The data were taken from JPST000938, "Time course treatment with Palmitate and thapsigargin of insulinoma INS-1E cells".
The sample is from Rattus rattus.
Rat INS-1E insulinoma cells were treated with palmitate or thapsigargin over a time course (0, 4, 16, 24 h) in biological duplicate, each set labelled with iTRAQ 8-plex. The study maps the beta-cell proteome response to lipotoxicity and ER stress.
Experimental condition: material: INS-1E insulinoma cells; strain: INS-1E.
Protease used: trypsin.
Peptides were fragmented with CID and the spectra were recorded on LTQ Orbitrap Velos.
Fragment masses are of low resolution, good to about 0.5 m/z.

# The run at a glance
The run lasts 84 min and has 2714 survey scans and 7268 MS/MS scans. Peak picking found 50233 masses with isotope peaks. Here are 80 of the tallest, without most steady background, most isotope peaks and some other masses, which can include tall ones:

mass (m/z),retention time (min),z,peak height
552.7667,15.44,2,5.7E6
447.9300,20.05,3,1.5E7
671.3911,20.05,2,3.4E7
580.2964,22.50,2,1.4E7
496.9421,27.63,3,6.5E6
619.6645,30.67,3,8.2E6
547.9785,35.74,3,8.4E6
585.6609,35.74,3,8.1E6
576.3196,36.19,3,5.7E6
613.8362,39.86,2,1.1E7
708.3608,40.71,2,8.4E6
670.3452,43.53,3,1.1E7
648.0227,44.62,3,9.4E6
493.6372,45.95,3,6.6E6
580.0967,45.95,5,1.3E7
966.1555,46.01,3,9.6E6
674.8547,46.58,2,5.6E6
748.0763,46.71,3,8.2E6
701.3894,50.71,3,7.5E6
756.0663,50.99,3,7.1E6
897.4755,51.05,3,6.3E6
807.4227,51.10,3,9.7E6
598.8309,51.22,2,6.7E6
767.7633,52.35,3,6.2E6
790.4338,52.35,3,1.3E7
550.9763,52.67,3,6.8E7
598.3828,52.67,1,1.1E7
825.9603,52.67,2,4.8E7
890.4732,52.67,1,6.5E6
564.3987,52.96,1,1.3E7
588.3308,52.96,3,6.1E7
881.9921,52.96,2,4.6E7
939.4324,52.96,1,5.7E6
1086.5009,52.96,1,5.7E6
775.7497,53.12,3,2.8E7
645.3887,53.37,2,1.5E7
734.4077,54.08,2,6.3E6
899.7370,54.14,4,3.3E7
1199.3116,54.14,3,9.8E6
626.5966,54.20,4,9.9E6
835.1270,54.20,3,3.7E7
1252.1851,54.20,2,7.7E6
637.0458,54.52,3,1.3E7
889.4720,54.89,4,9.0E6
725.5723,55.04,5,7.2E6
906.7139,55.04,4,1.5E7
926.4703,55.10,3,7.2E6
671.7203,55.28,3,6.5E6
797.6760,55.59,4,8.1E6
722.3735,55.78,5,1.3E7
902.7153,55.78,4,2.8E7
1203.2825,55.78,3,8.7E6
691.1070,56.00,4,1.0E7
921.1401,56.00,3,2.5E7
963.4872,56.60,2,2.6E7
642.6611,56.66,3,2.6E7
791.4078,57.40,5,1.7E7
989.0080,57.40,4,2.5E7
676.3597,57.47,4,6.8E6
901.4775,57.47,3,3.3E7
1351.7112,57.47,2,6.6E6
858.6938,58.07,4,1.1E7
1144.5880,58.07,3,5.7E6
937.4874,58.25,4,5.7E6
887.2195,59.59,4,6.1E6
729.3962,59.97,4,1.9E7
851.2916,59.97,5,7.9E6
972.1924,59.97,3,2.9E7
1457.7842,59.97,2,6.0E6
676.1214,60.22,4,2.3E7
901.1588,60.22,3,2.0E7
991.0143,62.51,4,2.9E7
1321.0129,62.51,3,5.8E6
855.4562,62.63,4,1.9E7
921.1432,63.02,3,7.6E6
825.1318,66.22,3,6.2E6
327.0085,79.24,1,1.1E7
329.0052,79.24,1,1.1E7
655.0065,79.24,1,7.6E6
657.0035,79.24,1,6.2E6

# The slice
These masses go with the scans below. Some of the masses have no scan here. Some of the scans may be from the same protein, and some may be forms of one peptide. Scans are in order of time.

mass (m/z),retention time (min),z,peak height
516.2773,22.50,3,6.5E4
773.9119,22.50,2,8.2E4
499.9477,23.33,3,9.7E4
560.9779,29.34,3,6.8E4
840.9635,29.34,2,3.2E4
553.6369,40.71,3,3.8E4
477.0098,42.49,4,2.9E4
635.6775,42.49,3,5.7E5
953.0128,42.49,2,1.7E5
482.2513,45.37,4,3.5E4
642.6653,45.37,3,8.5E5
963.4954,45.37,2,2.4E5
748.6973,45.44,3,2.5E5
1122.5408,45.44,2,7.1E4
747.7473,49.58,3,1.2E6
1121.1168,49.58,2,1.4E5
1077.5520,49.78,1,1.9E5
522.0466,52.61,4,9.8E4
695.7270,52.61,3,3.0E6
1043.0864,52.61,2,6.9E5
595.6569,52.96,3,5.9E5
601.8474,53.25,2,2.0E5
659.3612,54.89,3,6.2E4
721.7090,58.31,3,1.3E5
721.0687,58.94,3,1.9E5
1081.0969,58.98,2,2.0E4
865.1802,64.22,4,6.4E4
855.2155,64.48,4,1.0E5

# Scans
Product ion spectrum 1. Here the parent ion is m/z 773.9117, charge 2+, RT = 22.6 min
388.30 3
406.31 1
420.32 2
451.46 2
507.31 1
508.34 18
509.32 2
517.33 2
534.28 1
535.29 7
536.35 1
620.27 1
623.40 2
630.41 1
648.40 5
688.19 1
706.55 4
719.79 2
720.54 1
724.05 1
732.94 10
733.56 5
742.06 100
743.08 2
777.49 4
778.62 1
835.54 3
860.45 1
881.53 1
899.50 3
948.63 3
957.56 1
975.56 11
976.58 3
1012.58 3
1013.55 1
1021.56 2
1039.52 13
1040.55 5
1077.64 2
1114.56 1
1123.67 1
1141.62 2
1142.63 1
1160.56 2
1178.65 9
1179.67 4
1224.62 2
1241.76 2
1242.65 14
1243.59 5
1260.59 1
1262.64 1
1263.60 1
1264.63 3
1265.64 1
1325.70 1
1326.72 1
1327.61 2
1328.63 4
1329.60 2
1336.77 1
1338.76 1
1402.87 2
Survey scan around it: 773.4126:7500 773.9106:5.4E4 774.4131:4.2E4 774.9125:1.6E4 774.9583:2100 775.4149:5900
Candidates, best first:
1. [iTRAQ8plex]-TEIEM[Oxidation]DGK[iTRAQ8plex] | 99%
From: Sodium/calcium exchanger 1 (Slc8a1, Q01728, Rattus norvegicus)
Marked peaks:
mz,ion
508.34,y2
509.32,y2+i
535.29,b2
536.35,b2+i
648.40,b3
777.49,b4
778.62,b4+i
899.50,y5
1012.58,y6
1013.55,y6+i
1039.52,b6
1040.55,b6+i
1141.62,y7
1142.63,y7+i

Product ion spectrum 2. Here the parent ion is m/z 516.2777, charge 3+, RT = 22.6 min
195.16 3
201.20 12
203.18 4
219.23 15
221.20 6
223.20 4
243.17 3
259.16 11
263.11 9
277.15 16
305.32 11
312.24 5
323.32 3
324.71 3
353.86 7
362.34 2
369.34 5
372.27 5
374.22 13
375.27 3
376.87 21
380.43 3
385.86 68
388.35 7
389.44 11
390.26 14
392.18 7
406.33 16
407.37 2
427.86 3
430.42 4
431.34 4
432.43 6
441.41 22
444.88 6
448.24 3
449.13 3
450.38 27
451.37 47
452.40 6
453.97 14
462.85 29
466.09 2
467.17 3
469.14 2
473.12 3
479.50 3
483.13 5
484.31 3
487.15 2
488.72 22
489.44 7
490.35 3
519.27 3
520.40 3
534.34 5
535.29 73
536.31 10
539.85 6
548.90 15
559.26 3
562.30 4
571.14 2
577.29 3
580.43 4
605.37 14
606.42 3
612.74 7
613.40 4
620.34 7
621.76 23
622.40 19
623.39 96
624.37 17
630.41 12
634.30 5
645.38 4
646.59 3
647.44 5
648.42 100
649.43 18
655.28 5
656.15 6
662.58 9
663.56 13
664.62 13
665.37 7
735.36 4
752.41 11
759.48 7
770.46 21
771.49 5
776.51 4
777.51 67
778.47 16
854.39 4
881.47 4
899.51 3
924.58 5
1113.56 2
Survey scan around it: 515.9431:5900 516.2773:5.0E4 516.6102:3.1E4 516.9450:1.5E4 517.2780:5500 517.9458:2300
The same neutral mass as scan 1, at another charge and at about the same time. Shared peaks include scan 1's b2, b3, b4 and y5.
Candidates, best first:
1. [iTRAQ8plex]-TEIEM[Oxidation]DGK[iTRAQ8plex] | 99%
From: Sodium/calcium exchanger 1 (Slc8a1, Q01728, Rattus norvegicus)
Marked peaks:
mz,ion
376.87,y4-H2O^2
385.86,y4^2
389.44,b4^2
406.33,b1
407.37,b1+i
441.41,y5-H2O^2
450.38,y5^2
451.37,y1
452.40,y1+i
453.97,b5-H2O^2
462.85,b5^2
535.29,b2
536.31,b2+i
548.90,b7^2
605.37,y3-H2O
623.39,y3
624.37,y3+i
630.41,b3-H2O
648.42,b3
649.43,b3+i
752.41,y4-H2O
759.48,b4-H2O
770.46,y4
771.49,y4+i
777.51,b4
778.47,b4+i
899.51,y5
924.58,b5

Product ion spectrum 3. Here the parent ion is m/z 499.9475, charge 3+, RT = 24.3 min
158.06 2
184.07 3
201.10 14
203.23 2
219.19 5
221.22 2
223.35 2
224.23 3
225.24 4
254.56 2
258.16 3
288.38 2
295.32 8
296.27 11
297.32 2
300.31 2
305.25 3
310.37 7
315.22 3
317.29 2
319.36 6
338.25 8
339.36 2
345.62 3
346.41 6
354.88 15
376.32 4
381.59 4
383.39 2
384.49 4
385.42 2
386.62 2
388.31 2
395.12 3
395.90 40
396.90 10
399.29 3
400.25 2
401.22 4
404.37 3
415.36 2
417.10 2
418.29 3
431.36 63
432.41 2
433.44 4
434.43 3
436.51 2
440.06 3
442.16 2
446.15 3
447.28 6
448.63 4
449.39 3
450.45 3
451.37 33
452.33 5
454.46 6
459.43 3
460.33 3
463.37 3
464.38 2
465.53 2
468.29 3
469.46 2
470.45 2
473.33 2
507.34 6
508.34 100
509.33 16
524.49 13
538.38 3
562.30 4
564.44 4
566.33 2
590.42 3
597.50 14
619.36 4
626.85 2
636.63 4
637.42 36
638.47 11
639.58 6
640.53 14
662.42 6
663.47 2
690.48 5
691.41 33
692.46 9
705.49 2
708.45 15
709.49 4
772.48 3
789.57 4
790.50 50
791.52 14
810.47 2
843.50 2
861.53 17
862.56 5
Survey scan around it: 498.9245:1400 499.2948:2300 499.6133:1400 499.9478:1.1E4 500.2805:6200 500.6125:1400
Candidates, best first:
1. [iTRAQ8plex]-AADEVAEGK[iTRAQ8plex] | 99%
From: Fumarate hydratase, mitochondrial (Fh, P14408, Rattus norvegicus)
Marked peaks:
mz,ion
354.88,y4^2
376.32,b1
395.90,b5^2
431.36,b6^2
447.28,b2
451.37,y1
452.33,y1+i
508.34,y2
509.33,y2+i
524.49,b8^2
637.42,y3
638.47,y3+i
691.41,b4
692.46,b4+i
708.45,y4
709.49,y4+i
790.50,b5
791.52,b5+i
861.53,b6
862.56,b6+i

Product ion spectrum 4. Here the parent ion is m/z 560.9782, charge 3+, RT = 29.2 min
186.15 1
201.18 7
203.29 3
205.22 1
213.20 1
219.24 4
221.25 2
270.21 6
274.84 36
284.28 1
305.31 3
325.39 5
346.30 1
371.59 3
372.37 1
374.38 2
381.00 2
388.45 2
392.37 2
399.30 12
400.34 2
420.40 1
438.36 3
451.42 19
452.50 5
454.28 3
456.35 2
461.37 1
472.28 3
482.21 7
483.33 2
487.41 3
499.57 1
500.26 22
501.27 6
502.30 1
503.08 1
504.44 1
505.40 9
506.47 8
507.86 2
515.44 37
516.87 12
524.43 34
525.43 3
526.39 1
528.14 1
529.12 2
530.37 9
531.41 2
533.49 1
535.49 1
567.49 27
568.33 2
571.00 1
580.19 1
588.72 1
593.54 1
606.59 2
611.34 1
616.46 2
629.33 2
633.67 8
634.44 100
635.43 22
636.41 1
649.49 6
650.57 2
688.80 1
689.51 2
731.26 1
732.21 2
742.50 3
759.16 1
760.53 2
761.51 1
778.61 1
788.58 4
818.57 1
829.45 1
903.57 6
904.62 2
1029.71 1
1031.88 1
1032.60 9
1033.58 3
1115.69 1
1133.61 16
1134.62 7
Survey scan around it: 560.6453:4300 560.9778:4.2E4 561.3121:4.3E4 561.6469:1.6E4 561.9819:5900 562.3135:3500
Candidates, best first:
1. [iTRAQ8plex]-SLEPGDETPK[iTRAQ8plex] | 99%
From: Protein PRRC2A (Prrc2a, Q6MG48, Rattus norvegicus)
Marked peaks:
mz,ion
274.84,y2^2
325.39,y3^2
392.37,b1
438.36,y5-H2O^2
451.42,y1
487.41,b2-H2O
505.40,b2
515.44,y7-H2O^2
516.87,b7^2
524.43,y7^2
530.37,y2-H2O
531.41,y2-H2O+i
567.49,b8^2
616.46,b3-H2O
634.44,b3
635.43,b3+i
649.49,y3
650.57,y3+i
760.53,y4-H2O
761.51,y4-H2O+i
788.58,b5
903.57,b6
904.62,b6+i
1032.60,b7
1033.58,b7+i
1133.61,b8
1134.62,b8+i

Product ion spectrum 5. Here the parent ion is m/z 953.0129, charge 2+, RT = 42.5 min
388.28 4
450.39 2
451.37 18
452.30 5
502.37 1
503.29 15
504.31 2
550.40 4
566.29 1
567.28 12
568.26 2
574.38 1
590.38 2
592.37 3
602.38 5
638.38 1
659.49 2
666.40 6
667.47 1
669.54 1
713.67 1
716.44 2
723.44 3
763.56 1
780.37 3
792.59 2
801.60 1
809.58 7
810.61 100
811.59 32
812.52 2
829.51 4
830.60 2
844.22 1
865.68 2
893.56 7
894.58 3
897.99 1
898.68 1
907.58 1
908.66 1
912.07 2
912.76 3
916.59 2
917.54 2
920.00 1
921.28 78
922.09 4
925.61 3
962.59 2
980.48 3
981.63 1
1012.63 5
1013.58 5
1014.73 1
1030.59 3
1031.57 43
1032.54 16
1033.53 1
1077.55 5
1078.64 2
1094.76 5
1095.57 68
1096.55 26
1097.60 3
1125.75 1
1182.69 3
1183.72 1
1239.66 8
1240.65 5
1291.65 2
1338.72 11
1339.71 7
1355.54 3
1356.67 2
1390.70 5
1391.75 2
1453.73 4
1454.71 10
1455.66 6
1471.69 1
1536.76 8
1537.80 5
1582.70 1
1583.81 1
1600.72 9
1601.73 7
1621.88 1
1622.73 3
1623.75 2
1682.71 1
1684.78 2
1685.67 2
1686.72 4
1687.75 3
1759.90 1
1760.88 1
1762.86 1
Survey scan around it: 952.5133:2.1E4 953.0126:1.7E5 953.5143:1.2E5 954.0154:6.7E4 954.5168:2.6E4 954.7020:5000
Candidates, best first:
1. [iTRAQ8plex]-M[Oxidation]DVGGLSDPYVK[iTRAQ8plex] | 99%
From: Synaptotagmin-5 (Syt5, P47861, Rattus norvegicus) (or a close relative)
Marked peaks:
mz,ion
451.37,y1
452.30,b1
550.40,y2
567.28,b2
568.26,b2+i
666.40,b3
667.47,b3+i
723.44,b4
780.37,b5
810.61,y4
811.59,y4+i
893.56,b6
894.58,b6+i
925.61,y5
980.48,b7
981.63,b7+i
1012.63,y6
1077.55,b8-H2O
1078.64,b8-H2O+i
1095.57,b8
1096.55,b8+i
1182.69,y8
1183.72,y8+i
1239.66,y9
1240.65,y9+i
1338.72,y10
1339.71,y10+i
1453.73,y11
1454.71,b11
1455.66,b11+i

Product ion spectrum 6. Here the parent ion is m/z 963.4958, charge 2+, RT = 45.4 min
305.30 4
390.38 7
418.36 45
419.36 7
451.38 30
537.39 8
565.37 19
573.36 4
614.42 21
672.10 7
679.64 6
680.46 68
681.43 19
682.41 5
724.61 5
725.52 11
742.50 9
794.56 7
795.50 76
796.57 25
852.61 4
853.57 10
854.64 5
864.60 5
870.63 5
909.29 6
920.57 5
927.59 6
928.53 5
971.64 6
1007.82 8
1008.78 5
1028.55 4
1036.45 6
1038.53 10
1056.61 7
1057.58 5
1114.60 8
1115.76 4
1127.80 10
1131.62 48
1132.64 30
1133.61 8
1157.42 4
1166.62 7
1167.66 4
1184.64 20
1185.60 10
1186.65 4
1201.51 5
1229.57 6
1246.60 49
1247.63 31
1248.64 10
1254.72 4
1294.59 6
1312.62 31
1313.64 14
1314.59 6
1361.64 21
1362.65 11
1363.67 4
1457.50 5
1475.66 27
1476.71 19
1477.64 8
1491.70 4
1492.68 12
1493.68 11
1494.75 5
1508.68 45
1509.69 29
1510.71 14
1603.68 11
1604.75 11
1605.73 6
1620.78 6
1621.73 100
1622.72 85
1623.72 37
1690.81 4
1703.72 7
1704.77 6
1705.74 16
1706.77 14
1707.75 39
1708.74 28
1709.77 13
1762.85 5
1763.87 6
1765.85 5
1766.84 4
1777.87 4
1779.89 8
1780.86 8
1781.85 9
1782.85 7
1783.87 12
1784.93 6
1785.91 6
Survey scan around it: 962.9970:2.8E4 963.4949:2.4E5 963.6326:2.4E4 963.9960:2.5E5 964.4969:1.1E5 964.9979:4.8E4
Candidates, best first:
1. [iTRAQ8plex]-LFDDC[Carbamidomethyl]TQQYK[iTRAQ8plex] | 99%
From: Serine/threonine-protein phosphatase 2A 56 kDa regulatory subunit (Ppp2r5d, A0A8I6A6K6, Rattus norvegicus)
Marked peaks:
mz,ion
390.38,a1
418.36,b1
419.36,b1+i
451.38,y1
537.39,a2
565.37,b2
614.42,y2
680.46,b3
681.43,b3+i
725.52,y3-NH3
742.50,y3
795.50,b4
796.57,b4+i
852.61,y4-H2O
853.57,y4-NH3
854.64,y4-NH3+i
870.63,y4
971.64,y5
1028.55,a6
1038.53,b6-H2O
1056.61,b6
1057.58,b6+i
1114.60,y6-NH3
1115.76,y6-NH3+i
1131.62,y6
1132.64,y6+i
1166.62,b7-H2O
1184.64,b7
1185.60,b7+i
1229.57,y7-NH3
1246.60,y7
1247.63,y7+i
1294.59,b8-H2O
1312.62,b8
1313.64,b8+i
1361.64,y8
1362.65,y8+i
1475.66,b9
1476.71,b9+i
1491.70,y9-NH3
1508.68,y9
1509.69,y9+i

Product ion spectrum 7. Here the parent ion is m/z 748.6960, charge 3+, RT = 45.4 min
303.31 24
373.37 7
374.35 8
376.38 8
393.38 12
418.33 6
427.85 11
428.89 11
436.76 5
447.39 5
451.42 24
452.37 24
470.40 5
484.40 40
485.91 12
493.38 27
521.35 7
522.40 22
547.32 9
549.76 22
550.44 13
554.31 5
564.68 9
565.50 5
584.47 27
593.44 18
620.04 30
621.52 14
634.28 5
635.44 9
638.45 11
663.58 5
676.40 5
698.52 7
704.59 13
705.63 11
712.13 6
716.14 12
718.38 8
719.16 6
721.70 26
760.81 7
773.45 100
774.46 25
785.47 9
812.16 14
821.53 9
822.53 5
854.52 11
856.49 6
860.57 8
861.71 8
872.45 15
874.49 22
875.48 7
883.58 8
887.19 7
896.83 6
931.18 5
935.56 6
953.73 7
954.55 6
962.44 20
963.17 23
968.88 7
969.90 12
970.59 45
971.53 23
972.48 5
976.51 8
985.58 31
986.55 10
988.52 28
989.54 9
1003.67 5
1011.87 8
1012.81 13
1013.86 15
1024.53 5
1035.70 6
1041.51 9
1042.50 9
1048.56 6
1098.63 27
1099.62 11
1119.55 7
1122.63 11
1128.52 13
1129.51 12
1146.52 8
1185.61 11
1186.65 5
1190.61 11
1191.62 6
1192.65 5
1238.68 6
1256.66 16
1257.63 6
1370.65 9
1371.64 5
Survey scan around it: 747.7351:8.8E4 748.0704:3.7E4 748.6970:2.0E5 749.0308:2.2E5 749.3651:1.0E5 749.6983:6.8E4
Candidates, best first:
1. [iTRAQ8plex]-SM[Oxidation]VM[Oxidation]SLLSANTPEEDQR | 99%
From: Nonsense-mediated mRNA decay factor SMG9 (Smg9, Q5PQS6, Rattus norvegicus)
Marked peaks:
mz,ion
303.31,y2
418.33,y3
485.91,y8-H2O^2
547.32,y4
584.47,b8-H2O^2
593.44,b8^2
620.04,b9-H2O^2
638.45,b3
676.40,y5
773.45,y6
774.46,y6+i
785.47,b4
854.52,b5-H2O
856.49,y7-H2O
872.45,b5
874.49,y7
875.48,y7+i
985.58,b6
986.55,b6+i
988.52,y8
989.54,y8+i
1035.70,b16^2
1041.51,y9-H2O
1098.63,b7
1099.62,b7+i
1128.52,y10-H2O
1129.51,y10-H2O+i
1146.52,y10
1185.61,b8
1186.65,b8+i
1238.68,b9-H2O
1256.66,b9
1257.63,b9+i
1370.65,b10
1371.64,b10+i

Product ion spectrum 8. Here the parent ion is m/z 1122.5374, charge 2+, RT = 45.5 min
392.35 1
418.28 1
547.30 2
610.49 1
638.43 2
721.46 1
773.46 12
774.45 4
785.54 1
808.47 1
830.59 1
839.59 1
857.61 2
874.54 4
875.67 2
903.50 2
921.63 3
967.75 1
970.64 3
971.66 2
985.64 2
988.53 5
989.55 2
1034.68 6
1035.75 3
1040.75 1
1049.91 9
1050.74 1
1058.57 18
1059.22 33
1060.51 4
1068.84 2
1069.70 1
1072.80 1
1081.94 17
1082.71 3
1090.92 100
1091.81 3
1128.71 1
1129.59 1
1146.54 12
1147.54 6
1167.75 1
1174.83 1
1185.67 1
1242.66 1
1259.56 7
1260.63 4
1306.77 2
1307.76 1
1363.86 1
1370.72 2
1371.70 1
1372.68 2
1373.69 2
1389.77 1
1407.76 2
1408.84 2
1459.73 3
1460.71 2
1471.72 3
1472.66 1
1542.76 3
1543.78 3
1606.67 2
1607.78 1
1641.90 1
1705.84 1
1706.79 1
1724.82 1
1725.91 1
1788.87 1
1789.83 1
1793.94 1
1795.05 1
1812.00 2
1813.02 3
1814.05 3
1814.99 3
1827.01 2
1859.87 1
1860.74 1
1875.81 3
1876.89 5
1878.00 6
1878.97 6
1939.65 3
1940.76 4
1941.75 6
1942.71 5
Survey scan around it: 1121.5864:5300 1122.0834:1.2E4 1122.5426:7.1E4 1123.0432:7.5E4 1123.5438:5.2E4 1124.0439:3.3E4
Same neutral mass as scan 7, in a different charge state and at about the same time. Recurring here: scan 7's b6, b10, y4, y6, y7, y8 and y10.
Candidates, best first:
1. [iTRAQ8plex]-SM[Oxidation]VM[Oxidation]SLLSANTPEEDQR | 99%
From: Nonsense-mediated mRNA decay factor SMG9 (Smg9, Q5PQS6, Rattus norvegicus)
Marked peaks:
mz,ion
547.30,y4
773.46,y6
774.45,y6+i
874.54,y7
875.67,y7+i
985.64,b6
988.53,y8
989.55,y8+i
1059.22,y9
1146.54,y10
1147.54,y10+i
1259.56,y11
1260.63,y11+i
1370.72,b10
1371.70,b10+i
1459.73,y13
1460.71,y13+i
1471.72,b11
1472.66,b11+i
1606.67,y14
1607.78,y14+i
1941.75,b15
1942.71,b15+i

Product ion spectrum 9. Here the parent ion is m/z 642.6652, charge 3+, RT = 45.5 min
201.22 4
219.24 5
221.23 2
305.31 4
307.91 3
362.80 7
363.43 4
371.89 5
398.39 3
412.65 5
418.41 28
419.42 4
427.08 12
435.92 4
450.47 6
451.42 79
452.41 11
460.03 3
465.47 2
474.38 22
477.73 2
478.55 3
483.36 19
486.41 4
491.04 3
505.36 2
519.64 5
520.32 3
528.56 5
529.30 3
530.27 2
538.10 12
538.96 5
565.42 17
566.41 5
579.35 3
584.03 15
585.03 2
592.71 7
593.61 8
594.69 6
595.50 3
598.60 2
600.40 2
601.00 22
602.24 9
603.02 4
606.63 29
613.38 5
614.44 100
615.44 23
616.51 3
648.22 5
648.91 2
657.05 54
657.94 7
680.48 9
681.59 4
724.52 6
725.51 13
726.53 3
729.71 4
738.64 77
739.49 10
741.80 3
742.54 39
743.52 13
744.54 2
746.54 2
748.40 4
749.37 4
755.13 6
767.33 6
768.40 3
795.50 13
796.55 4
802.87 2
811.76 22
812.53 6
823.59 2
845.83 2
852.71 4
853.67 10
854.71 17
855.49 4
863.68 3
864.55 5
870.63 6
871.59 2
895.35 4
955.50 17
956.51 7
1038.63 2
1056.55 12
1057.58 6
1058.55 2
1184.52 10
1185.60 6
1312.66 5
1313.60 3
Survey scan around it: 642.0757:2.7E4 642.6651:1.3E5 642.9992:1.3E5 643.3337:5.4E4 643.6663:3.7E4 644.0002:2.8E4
The same neutral mass as scan 6, in a different charge state and at about the same time. The peaks in common include scan 6's b4, b6, b7, b8, y1, y2, y3 and y4.
Candidates, best first:
1. [iTRAQ8plex]-LFDDC[Carbamidomethyl]TQQYK[iTRAQ8plex] | 99%
From: Serine/threonine-protein phosphatase 2A 56 kDa regulatory subunit (Ppp2r5d, A0A8I6A6K6, Rattus norvegicus)
Marked peaks:
mz,ion
418.41,b1
419.42,b1+i
451.42,y1
452.41,y1+i
486.41,y5^2
565.42,b2
584.03,b7-H2O^2
614.44,y2
615.44,y2+i
657.05,b8^2
680.48,b3
724.52,y3-H2O
725.51,y3-NH3
726.53,y3-NH3+i
738.64,b9^2
742.54,y3
743.52,y3+i
795.50,b4
796.55,b4+i
870.63,y4
871.59,y4+i
955.50,b5
956.51,b5+i
1056.55,b6
1057.58,b6+i
1184.52,b7
1185.60,b7+i
1312.66,b8
1313.60,b8+i

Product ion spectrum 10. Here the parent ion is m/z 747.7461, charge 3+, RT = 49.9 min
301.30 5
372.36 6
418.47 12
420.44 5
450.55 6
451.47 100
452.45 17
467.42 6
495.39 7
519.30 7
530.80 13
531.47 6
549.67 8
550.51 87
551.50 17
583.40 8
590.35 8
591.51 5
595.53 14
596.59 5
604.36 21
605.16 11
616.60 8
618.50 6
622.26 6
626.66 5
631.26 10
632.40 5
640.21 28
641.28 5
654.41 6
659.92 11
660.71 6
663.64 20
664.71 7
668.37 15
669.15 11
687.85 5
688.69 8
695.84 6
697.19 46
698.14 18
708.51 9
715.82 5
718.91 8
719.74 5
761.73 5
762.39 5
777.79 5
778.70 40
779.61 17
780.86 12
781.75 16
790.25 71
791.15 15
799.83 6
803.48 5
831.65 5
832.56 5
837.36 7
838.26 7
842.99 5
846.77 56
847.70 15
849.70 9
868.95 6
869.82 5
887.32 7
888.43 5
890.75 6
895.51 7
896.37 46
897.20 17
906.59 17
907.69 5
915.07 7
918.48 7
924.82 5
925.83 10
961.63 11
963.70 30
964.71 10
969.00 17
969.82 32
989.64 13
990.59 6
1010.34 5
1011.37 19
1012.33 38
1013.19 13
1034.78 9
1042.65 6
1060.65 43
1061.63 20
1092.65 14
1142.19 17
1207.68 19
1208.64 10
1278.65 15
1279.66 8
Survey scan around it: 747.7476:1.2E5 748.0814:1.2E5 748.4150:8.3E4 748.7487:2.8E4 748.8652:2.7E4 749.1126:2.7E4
Candidates, best first:
1. [iTRAQ8plex]-IAEENGAAFAGGADLVK[iTRAQ8plex] | 99%
From: Large ribosomal subunit protein uL1m (Mrpl1, D3ZFE9, Rattus norvegicus)
Marked peaks:
mz,ion
418.47,b1
451.47,y1
452.45,y1+i
530.80,b8^2
550.51,y2
551.50,y2+i
595.53,b9-H2O^2
604.36,b9^2
618.50,b3
640.21,b10^2
663.64,y3
664.71,y3+i
668.37,b11^2
697.19,b12^2
778.70,y4
779.61,y4+i
790.25,b14^2
831.65,y5-H2O
846.77,b15^2
849.70,y5
896.37,b16^2
906.59,y6
907.69,y6+i
961.63,a7
963.70,y7
964.71,y7+i
989.64,b7
990.59,b7+i
1034.78,y8
1042.65,b8-H2O
1060.65,b8
1061.63,b8+i
1207.68,b9
1208.64,b9+i
1278.65,b10
1279.66,b10+i

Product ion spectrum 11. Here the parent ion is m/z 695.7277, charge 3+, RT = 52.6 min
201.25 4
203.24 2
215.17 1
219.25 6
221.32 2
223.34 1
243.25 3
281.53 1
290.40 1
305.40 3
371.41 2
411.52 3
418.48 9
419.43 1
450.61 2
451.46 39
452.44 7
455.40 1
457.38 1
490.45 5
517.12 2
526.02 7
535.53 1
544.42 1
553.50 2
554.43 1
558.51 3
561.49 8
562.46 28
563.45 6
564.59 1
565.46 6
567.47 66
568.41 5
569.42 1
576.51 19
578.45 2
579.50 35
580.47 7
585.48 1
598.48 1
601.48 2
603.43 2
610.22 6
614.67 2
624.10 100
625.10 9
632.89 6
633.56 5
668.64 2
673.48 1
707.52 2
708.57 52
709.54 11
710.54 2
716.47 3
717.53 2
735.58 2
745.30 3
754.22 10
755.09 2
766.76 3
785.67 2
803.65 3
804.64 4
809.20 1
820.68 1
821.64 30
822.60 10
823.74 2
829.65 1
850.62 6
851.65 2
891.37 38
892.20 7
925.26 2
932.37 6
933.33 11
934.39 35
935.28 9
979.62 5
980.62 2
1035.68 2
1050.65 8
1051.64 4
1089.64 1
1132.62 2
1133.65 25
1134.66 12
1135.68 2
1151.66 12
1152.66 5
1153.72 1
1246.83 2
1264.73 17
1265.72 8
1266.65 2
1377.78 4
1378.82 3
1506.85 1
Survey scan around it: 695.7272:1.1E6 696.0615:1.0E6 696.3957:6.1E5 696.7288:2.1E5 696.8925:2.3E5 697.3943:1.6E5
Candidates, best first:
1. [iTRAQ8plex]-IM[Oxidation]LGDEATLLEQK[iTRAQ8plex] | 99%
From: Nuclear pore complex protein Nup85 (Nup85, Q4QQS8, Rattus norvegicus)
Marked peaks:
mz,ion
411.52,y4^2
418.48,b1
419.43,b1+i
451.46,y1
452.44,y1+i
490.45,b6^2
526.02,b7^2
561.49,y2-H2O
562.46,y2-NH3
563.45,y2-NH3+i
565.46,b2
567.47,b8-H2O^2
576.51,b8^2
579.50,y2
580.47,y2+i
624.10,b9-H2O^2
632.89,b9^2
707.52,a4
708.57,y3
709.54,y3+i
735.58,b4
754.22,b11^2
803.65,y4-H2O
804.64,y4-NH3
821.64,y4
850.62,b5
851.65,b5+i
979.62,b6
980.62,b6+i
1035.68,y6
1050.65,b7
1051.64,b7+i
1133.65,b8-H2O
1134.66,b8-H2O+i
1151.66,b8
1152.66,b8+i
1264.73,b9
1265.72,b9+i
1377.78,b10
1378.82,b10+i

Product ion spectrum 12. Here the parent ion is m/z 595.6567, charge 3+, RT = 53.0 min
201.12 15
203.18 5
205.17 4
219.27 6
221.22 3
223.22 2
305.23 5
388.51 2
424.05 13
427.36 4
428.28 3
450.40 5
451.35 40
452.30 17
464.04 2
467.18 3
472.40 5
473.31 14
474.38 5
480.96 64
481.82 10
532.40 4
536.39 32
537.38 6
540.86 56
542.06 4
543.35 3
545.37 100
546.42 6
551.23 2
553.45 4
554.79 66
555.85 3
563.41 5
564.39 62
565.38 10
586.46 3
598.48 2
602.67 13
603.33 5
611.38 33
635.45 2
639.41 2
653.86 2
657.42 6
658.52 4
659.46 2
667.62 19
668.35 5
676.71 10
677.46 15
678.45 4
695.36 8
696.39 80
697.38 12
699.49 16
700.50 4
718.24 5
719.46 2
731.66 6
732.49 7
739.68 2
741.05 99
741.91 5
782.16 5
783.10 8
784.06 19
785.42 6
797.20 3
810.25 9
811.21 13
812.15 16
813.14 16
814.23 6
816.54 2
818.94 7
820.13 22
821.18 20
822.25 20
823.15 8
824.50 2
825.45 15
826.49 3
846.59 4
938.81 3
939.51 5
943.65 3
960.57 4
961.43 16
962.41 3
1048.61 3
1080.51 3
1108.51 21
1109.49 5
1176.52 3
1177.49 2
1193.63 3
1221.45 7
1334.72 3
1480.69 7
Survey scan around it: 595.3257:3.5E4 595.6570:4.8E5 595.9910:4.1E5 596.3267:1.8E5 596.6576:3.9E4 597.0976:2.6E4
Candidates, best first: no peptide assigned

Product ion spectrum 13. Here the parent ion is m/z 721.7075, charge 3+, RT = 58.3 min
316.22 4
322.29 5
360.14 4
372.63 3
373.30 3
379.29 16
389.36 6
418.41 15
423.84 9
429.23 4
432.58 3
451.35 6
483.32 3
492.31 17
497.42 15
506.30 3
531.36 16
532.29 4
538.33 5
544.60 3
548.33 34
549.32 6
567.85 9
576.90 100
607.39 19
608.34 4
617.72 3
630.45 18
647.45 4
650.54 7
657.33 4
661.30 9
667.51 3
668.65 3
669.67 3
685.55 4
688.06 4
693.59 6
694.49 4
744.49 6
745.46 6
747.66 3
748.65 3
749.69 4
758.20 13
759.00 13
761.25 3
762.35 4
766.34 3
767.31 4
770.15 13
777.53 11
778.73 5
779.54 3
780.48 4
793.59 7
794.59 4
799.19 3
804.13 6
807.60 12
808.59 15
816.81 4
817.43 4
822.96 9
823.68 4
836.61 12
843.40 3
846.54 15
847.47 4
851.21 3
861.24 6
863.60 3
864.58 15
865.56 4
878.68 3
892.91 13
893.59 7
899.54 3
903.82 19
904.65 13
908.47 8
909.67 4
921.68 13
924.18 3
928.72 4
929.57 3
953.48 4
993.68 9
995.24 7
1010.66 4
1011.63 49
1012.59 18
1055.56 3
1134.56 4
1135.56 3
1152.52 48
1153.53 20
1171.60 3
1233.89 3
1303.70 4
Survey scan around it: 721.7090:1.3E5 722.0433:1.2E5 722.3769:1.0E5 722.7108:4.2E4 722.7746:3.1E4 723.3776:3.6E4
Candidates, best first:
1. [iTRAQ8plex]-IIVM[Oxidation]SFPM[Oxidation]DSVDIGFR | 99%
From: Auxilin (Dnajc6, A0A8I6AMT9, Rattus norvegicus)
Marked peaks:
mz,ion
322.29,y2
379.29,y3
418.41,b1
492.31,y4
531.36,b2
532.29,b2+i
567.85,y10-H2O^2
576.90,y10^2
607.39,y5
608.34,y5+i
630.45,b3
770.15,b11-H2O^2
777.53,b4
836.61,b12^2 or a5
846.54,b5-H2O
847.47,b5-H2O+i
864.58,b5
865.56,b5+i
892.91,b13^2
908.47,y8
921.68,b14^2
993.68,b6-H2O
1011.63,b6
1012.59,b6+i
1055.56,y9
1152.52,y10
1153.53,y10+i

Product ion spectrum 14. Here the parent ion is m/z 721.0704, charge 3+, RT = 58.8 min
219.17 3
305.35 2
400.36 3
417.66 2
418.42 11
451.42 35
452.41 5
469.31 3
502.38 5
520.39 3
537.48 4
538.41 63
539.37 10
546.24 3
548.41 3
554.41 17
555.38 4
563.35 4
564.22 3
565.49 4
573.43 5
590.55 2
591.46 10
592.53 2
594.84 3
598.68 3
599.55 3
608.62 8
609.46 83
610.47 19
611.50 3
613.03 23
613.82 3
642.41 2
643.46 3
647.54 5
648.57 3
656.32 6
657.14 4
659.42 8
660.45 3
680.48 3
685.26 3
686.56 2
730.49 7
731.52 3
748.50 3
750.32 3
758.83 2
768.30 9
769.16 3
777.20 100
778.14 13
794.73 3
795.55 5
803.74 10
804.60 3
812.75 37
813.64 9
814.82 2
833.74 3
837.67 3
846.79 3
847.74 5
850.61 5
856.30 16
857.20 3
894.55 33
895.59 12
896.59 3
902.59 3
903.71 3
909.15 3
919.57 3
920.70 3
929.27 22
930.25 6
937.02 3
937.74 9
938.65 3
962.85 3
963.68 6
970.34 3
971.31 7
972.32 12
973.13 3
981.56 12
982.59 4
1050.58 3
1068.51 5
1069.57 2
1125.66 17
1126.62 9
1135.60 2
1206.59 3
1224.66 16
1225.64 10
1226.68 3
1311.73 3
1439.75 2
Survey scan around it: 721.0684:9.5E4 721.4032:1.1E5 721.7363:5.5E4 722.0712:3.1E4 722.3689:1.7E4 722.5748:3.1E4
Candidates, best first:
1. [iTRAQ8plex]-IFDDVSSGVSQLASK[iTRAQ8plex] | 99%
From: ADP-ribosylation factor GTPase-activating protein 1 (Arfgap1, Q62848, Rattus norvegicus)
Marked peaks:
mz,ion
418.42,b1
451.42,y1
452.41,y1+i
520.39,y2-H2O
537.48,a2
538.41,y2
539.37,y2+i
554.41,b8-H2O^2
563.35,b8^2
565.49,b2
609.46,y3
610.47,y3+i
613.03,b9^2
680.48,b3
777.20,b12^2
795.55,b4
803.74,b13-H2O^2
812.75,b13^2
850.61,y5
856.30,b14^2
894.55,b5
895.59,b5+i
937.74,y6
938.65,y6+i
981.56,b6
982.59,b6+i
1050.58,b7-H2O
1125.66,b8
1126.62,b8+i
1224.66,b9
1225.64,b9+i
1311.73,b10
1439.75,b11

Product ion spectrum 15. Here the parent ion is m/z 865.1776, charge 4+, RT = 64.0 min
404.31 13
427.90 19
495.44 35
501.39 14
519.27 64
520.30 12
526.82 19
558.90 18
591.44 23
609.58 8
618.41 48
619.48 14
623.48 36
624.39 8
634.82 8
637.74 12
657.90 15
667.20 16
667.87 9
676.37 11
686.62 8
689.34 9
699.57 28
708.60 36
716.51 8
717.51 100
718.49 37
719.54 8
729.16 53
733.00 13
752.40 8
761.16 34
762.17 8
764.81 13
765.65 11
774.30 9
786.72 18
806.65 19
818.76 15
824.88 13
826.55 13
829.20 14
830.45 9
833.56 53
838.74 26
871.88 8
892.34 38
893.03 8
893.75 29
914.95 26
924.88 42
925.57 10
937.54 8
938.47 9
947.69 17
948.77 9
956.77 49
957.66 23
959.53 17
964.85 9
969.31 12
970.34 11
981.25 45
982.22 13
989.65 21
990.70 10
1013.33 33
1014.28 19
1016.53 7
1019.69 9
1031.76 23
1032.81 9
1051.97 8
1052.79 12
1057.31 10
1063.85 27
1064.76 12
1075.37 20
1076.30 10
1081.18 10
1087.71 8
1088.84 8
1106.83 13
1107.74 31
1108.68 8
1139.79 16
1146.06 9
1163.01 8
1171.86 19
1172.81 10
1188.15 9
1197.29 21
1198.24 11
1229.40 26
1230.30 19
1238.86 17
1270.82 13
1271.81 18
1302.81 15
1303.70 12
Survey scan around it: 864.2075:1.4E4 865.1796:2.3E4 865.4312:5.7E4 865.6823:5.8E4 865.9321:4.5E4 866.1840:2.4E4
Candidates, best first:
1. [iTRAQ8plex]-VDVVHM[Oxidation]DESTLEFDM[Oxidation]VGIDAAIANAFRR | 99%
From: DNA-directed RNA polymerases I and III subunit RPAC1 (Polr1c, A6JIS7, Rattus norvegicus)
Marked peaks:
mz,ion
404.31,b1
427.90,b5^2
495.44,y9^2
501.39,b6^2 or b2-H2O
519.27,b2
520.30,b2+i
558.90,b7^2
618.41,b3
619.48,b3+i
623.48,b8^2
716.51,y6-H2O
717.51,b4
718.49,b4+i
761.16,y14^2
818.76,y15^2
892.34,y16^2
956.77,y17^2
989.65,y9
990.70,y9+i
1013.33,y18^2
1063.85,y19^2
1171.86,y21^2
1229.40,y22^2
1270.82,b20^2
1302.81,y23^2

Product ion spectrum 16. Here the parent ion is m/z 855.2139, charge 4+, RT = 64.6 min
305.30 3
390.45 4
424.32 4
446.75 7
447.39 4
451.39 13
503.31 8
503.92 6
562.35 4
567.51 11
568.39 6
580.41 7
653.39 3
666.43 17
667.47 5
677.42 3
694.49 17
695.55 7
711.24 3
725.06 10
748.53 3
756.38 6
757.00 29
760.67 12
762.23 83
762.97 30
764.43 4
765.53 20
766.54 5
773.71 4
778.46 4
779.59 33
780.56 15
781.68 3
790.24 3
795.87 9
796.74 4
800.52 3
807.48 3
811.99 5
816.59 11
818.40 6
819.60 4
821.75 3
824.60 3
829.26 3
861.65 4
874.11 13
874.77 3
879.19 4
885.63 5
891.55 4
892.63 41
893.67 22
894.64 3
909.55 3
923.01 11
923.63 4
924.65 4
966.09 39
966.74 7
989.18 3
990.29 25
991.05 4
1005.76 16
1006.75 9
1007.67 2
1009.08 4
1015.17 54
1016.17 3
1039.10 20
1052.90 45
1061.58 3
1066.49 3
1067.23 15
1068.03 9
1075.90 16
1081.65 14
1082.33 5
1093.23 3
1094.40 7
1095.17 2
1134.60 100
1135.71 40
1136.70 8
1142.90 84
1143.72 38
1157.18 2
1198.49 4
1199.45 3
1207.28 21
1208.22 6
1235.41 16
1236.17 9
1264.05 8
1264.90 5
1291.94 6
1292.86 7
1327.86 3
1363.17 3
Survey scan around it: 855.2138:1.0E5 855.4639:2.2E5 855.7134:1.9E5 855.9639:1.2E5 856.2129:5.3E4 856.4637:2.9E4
Candidates, best first:
1. [iTRAQ8plex]-FDVILLEPPLEEYYRETGIAANEK[iTRAQ8plex] | 99%
From: N(6)-adenosine-methyltransferase non-catalytic subunit METTL14 (Mettl14, A6HVI9, Rattus norvegicus)
Marked peaks:
mz,ion
424.32,a1
451.39,y1
567.51,b2
580.41,y2
666.43,b3
667.47,b3+i
677.42,y3-NH3
694.49,y3
695.55,y3+i
748.53,y4-NH3
762.23,y17^3
765.53,y4
766.54,y4+i
779.59,b4
780.56,b4+i
892.63,b5
893.67,b5+i
923.01,b13-H2O^2
989.18,y14^2
1005.76,b6
1134.60,b7
1135.71,b7+i
1142.90,y17^2
1235.41,b18^2
1264.05,y19^2
1291.94,b19^2

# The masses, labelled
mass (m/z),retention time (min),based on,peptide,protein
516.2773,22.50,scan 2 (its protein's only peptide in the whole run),[iTRAQ8plex]-TEIEM[Oxidation]DGK[iTRAQ8plex],Slc8a1 (rests on one peptide)
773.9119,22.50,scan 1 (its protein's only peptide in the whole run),[iTRAQ8plex]-TEIEM[Oxidation]DGK[iTRAQ8plex],Slc8a1 (rests on one peptide)
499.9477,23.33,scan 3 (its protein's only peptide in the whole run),[iTRAQ8plex]-AADEVAEGK[iTRAQ8plex],Fh (rests on one peptide)
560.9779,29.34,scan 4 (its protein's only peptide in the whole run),[iTRAQ8plex]-SLEPGDETPK[iTRAQ8plex],Prrc2a (rests on one peptide)
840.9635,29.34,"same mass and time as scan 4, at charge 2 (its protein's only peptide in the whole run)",[iTRAQ8plex]-SLEPGDETPK[iTRAQ8plex],Prrc2a (rests on one peptide)
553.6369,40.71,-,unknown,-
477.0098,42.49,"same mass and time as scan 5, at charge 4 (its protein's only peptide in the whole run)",[iTRAQ8plex]-M[Oxidation]DVGGLSDPYVK[iTRAQ8plex],Syt5 (or a close relative) (rests on one peptide)
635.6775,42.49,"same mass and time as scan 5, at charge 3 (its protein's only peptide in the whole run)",[iTRAQ8plex]-M[Oxidation]DVGGLSDPYVK[iTRAQ8plex],Syt5 (or a close relative) (rests on one peptide)
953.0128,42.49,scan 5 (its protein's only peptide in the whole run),[iTRAQ8plex]-M[Oxidation]DVGGLSDPYVK[iTRAQ8plex],Syt5 (or a close relative) (rests on one peptide)
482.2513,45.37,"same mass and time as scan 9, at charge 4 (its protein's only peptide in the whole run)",[iTRAQ8plex]-LFDDC[Carbamidomethyl]TQQYK[iTRAQ8plex],Ppp2r5d (rests on one peptide)
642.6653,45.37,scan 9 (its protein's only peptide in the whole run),[iTRAQ8plex]-LFDDC[Carbamidomethyl]TQQYK[iTRAQ8plex],Ppp2r5d (rests on one peptide)
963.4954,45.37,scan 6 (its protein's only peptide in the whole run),[iTRAQ8plex]-LFDDC[Carbamidomethyl]TQQYK[iTRAQ8plex],Ppp2r5d (rests on one peptide)
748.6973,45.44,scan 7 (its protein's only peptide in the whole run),[iTRAQ8plex]-SM[Oxidation]VM[Oxidation]SLLSANTPEEDQR,Smg9 (rests on one peptide)
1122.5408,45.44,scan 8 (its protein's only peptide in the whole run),[iTRAQ8plex]-SM[Oxidation]VM[Oxidation]SLLSANTPEEDQR,Smg9 (rests on one peptide)
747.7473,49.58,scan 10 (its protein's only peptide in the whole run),[iTRAQ8plex]-IAEENGAAFAGGADLVK[iTRAQ8plex],Mrpl1 (rests on one peptide)
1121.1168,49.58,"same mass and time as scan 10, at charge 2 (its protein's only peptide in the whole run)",[iTRAQ8plex]-IAEENGAAFAGGADLVK[iTRAQ8plex],Mrpl1 (rests on one peptide)
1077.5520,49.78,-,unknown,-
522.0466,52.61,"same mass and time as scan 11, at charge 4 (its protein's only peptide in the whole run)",[iTRAQ8plex]-IM[Oxidation]LGDEATLLEQK[iTRAQ8plex],Nup85 (rests on one peptide)
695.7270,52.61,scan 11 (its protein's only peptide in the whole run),[iTRAQ8plex]-IM[Oxidation]LGDEATLLEQK[iTRAQ8plex],Nup85 (rests on one peptide)
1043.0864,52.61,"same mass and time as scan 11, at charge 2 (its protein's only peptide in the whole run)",[iTRAQ8plex]-IM[Oxidation]LGDEATLLEQK[iTRAQ8plex],Nup85 (rests on one peptide)
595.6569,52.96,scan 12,unknown,-
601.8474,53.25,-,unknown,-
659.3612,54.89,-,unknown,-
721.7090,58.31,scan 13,[iTRAQ8plex]-IIVM[Oxidation]SFPM[Oxidation]DSVDIGFR,Dnajc6
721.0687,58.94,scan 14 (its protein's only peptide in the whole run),[iTRAQ8plex]-IFDDVSSGVSQLASK[iTRAQ8plex],Arfgap1 (rests on one peptide)
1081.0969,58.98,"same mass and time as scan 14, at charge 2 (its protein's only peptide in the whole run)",[iTRAQ8plex]-IFDDVSSGVSQLASK[iTRAQ8plex],Arfgap1 (rests on one peptide)
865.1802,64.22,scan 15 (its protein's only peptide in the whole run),[iTRAQ8plex]-VDVVHM[Oxidation]DESTLEFDM[Oxidation]VGIDAAIANAFRR,Polr1c (rests on one peptide)
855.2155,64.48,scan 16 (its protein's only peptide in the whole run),[iTRAQ8plex]-FDVILLEPPLEEYYRETGIAANEK[iTRAQ8plex],Mettl14 (rests on one peptide)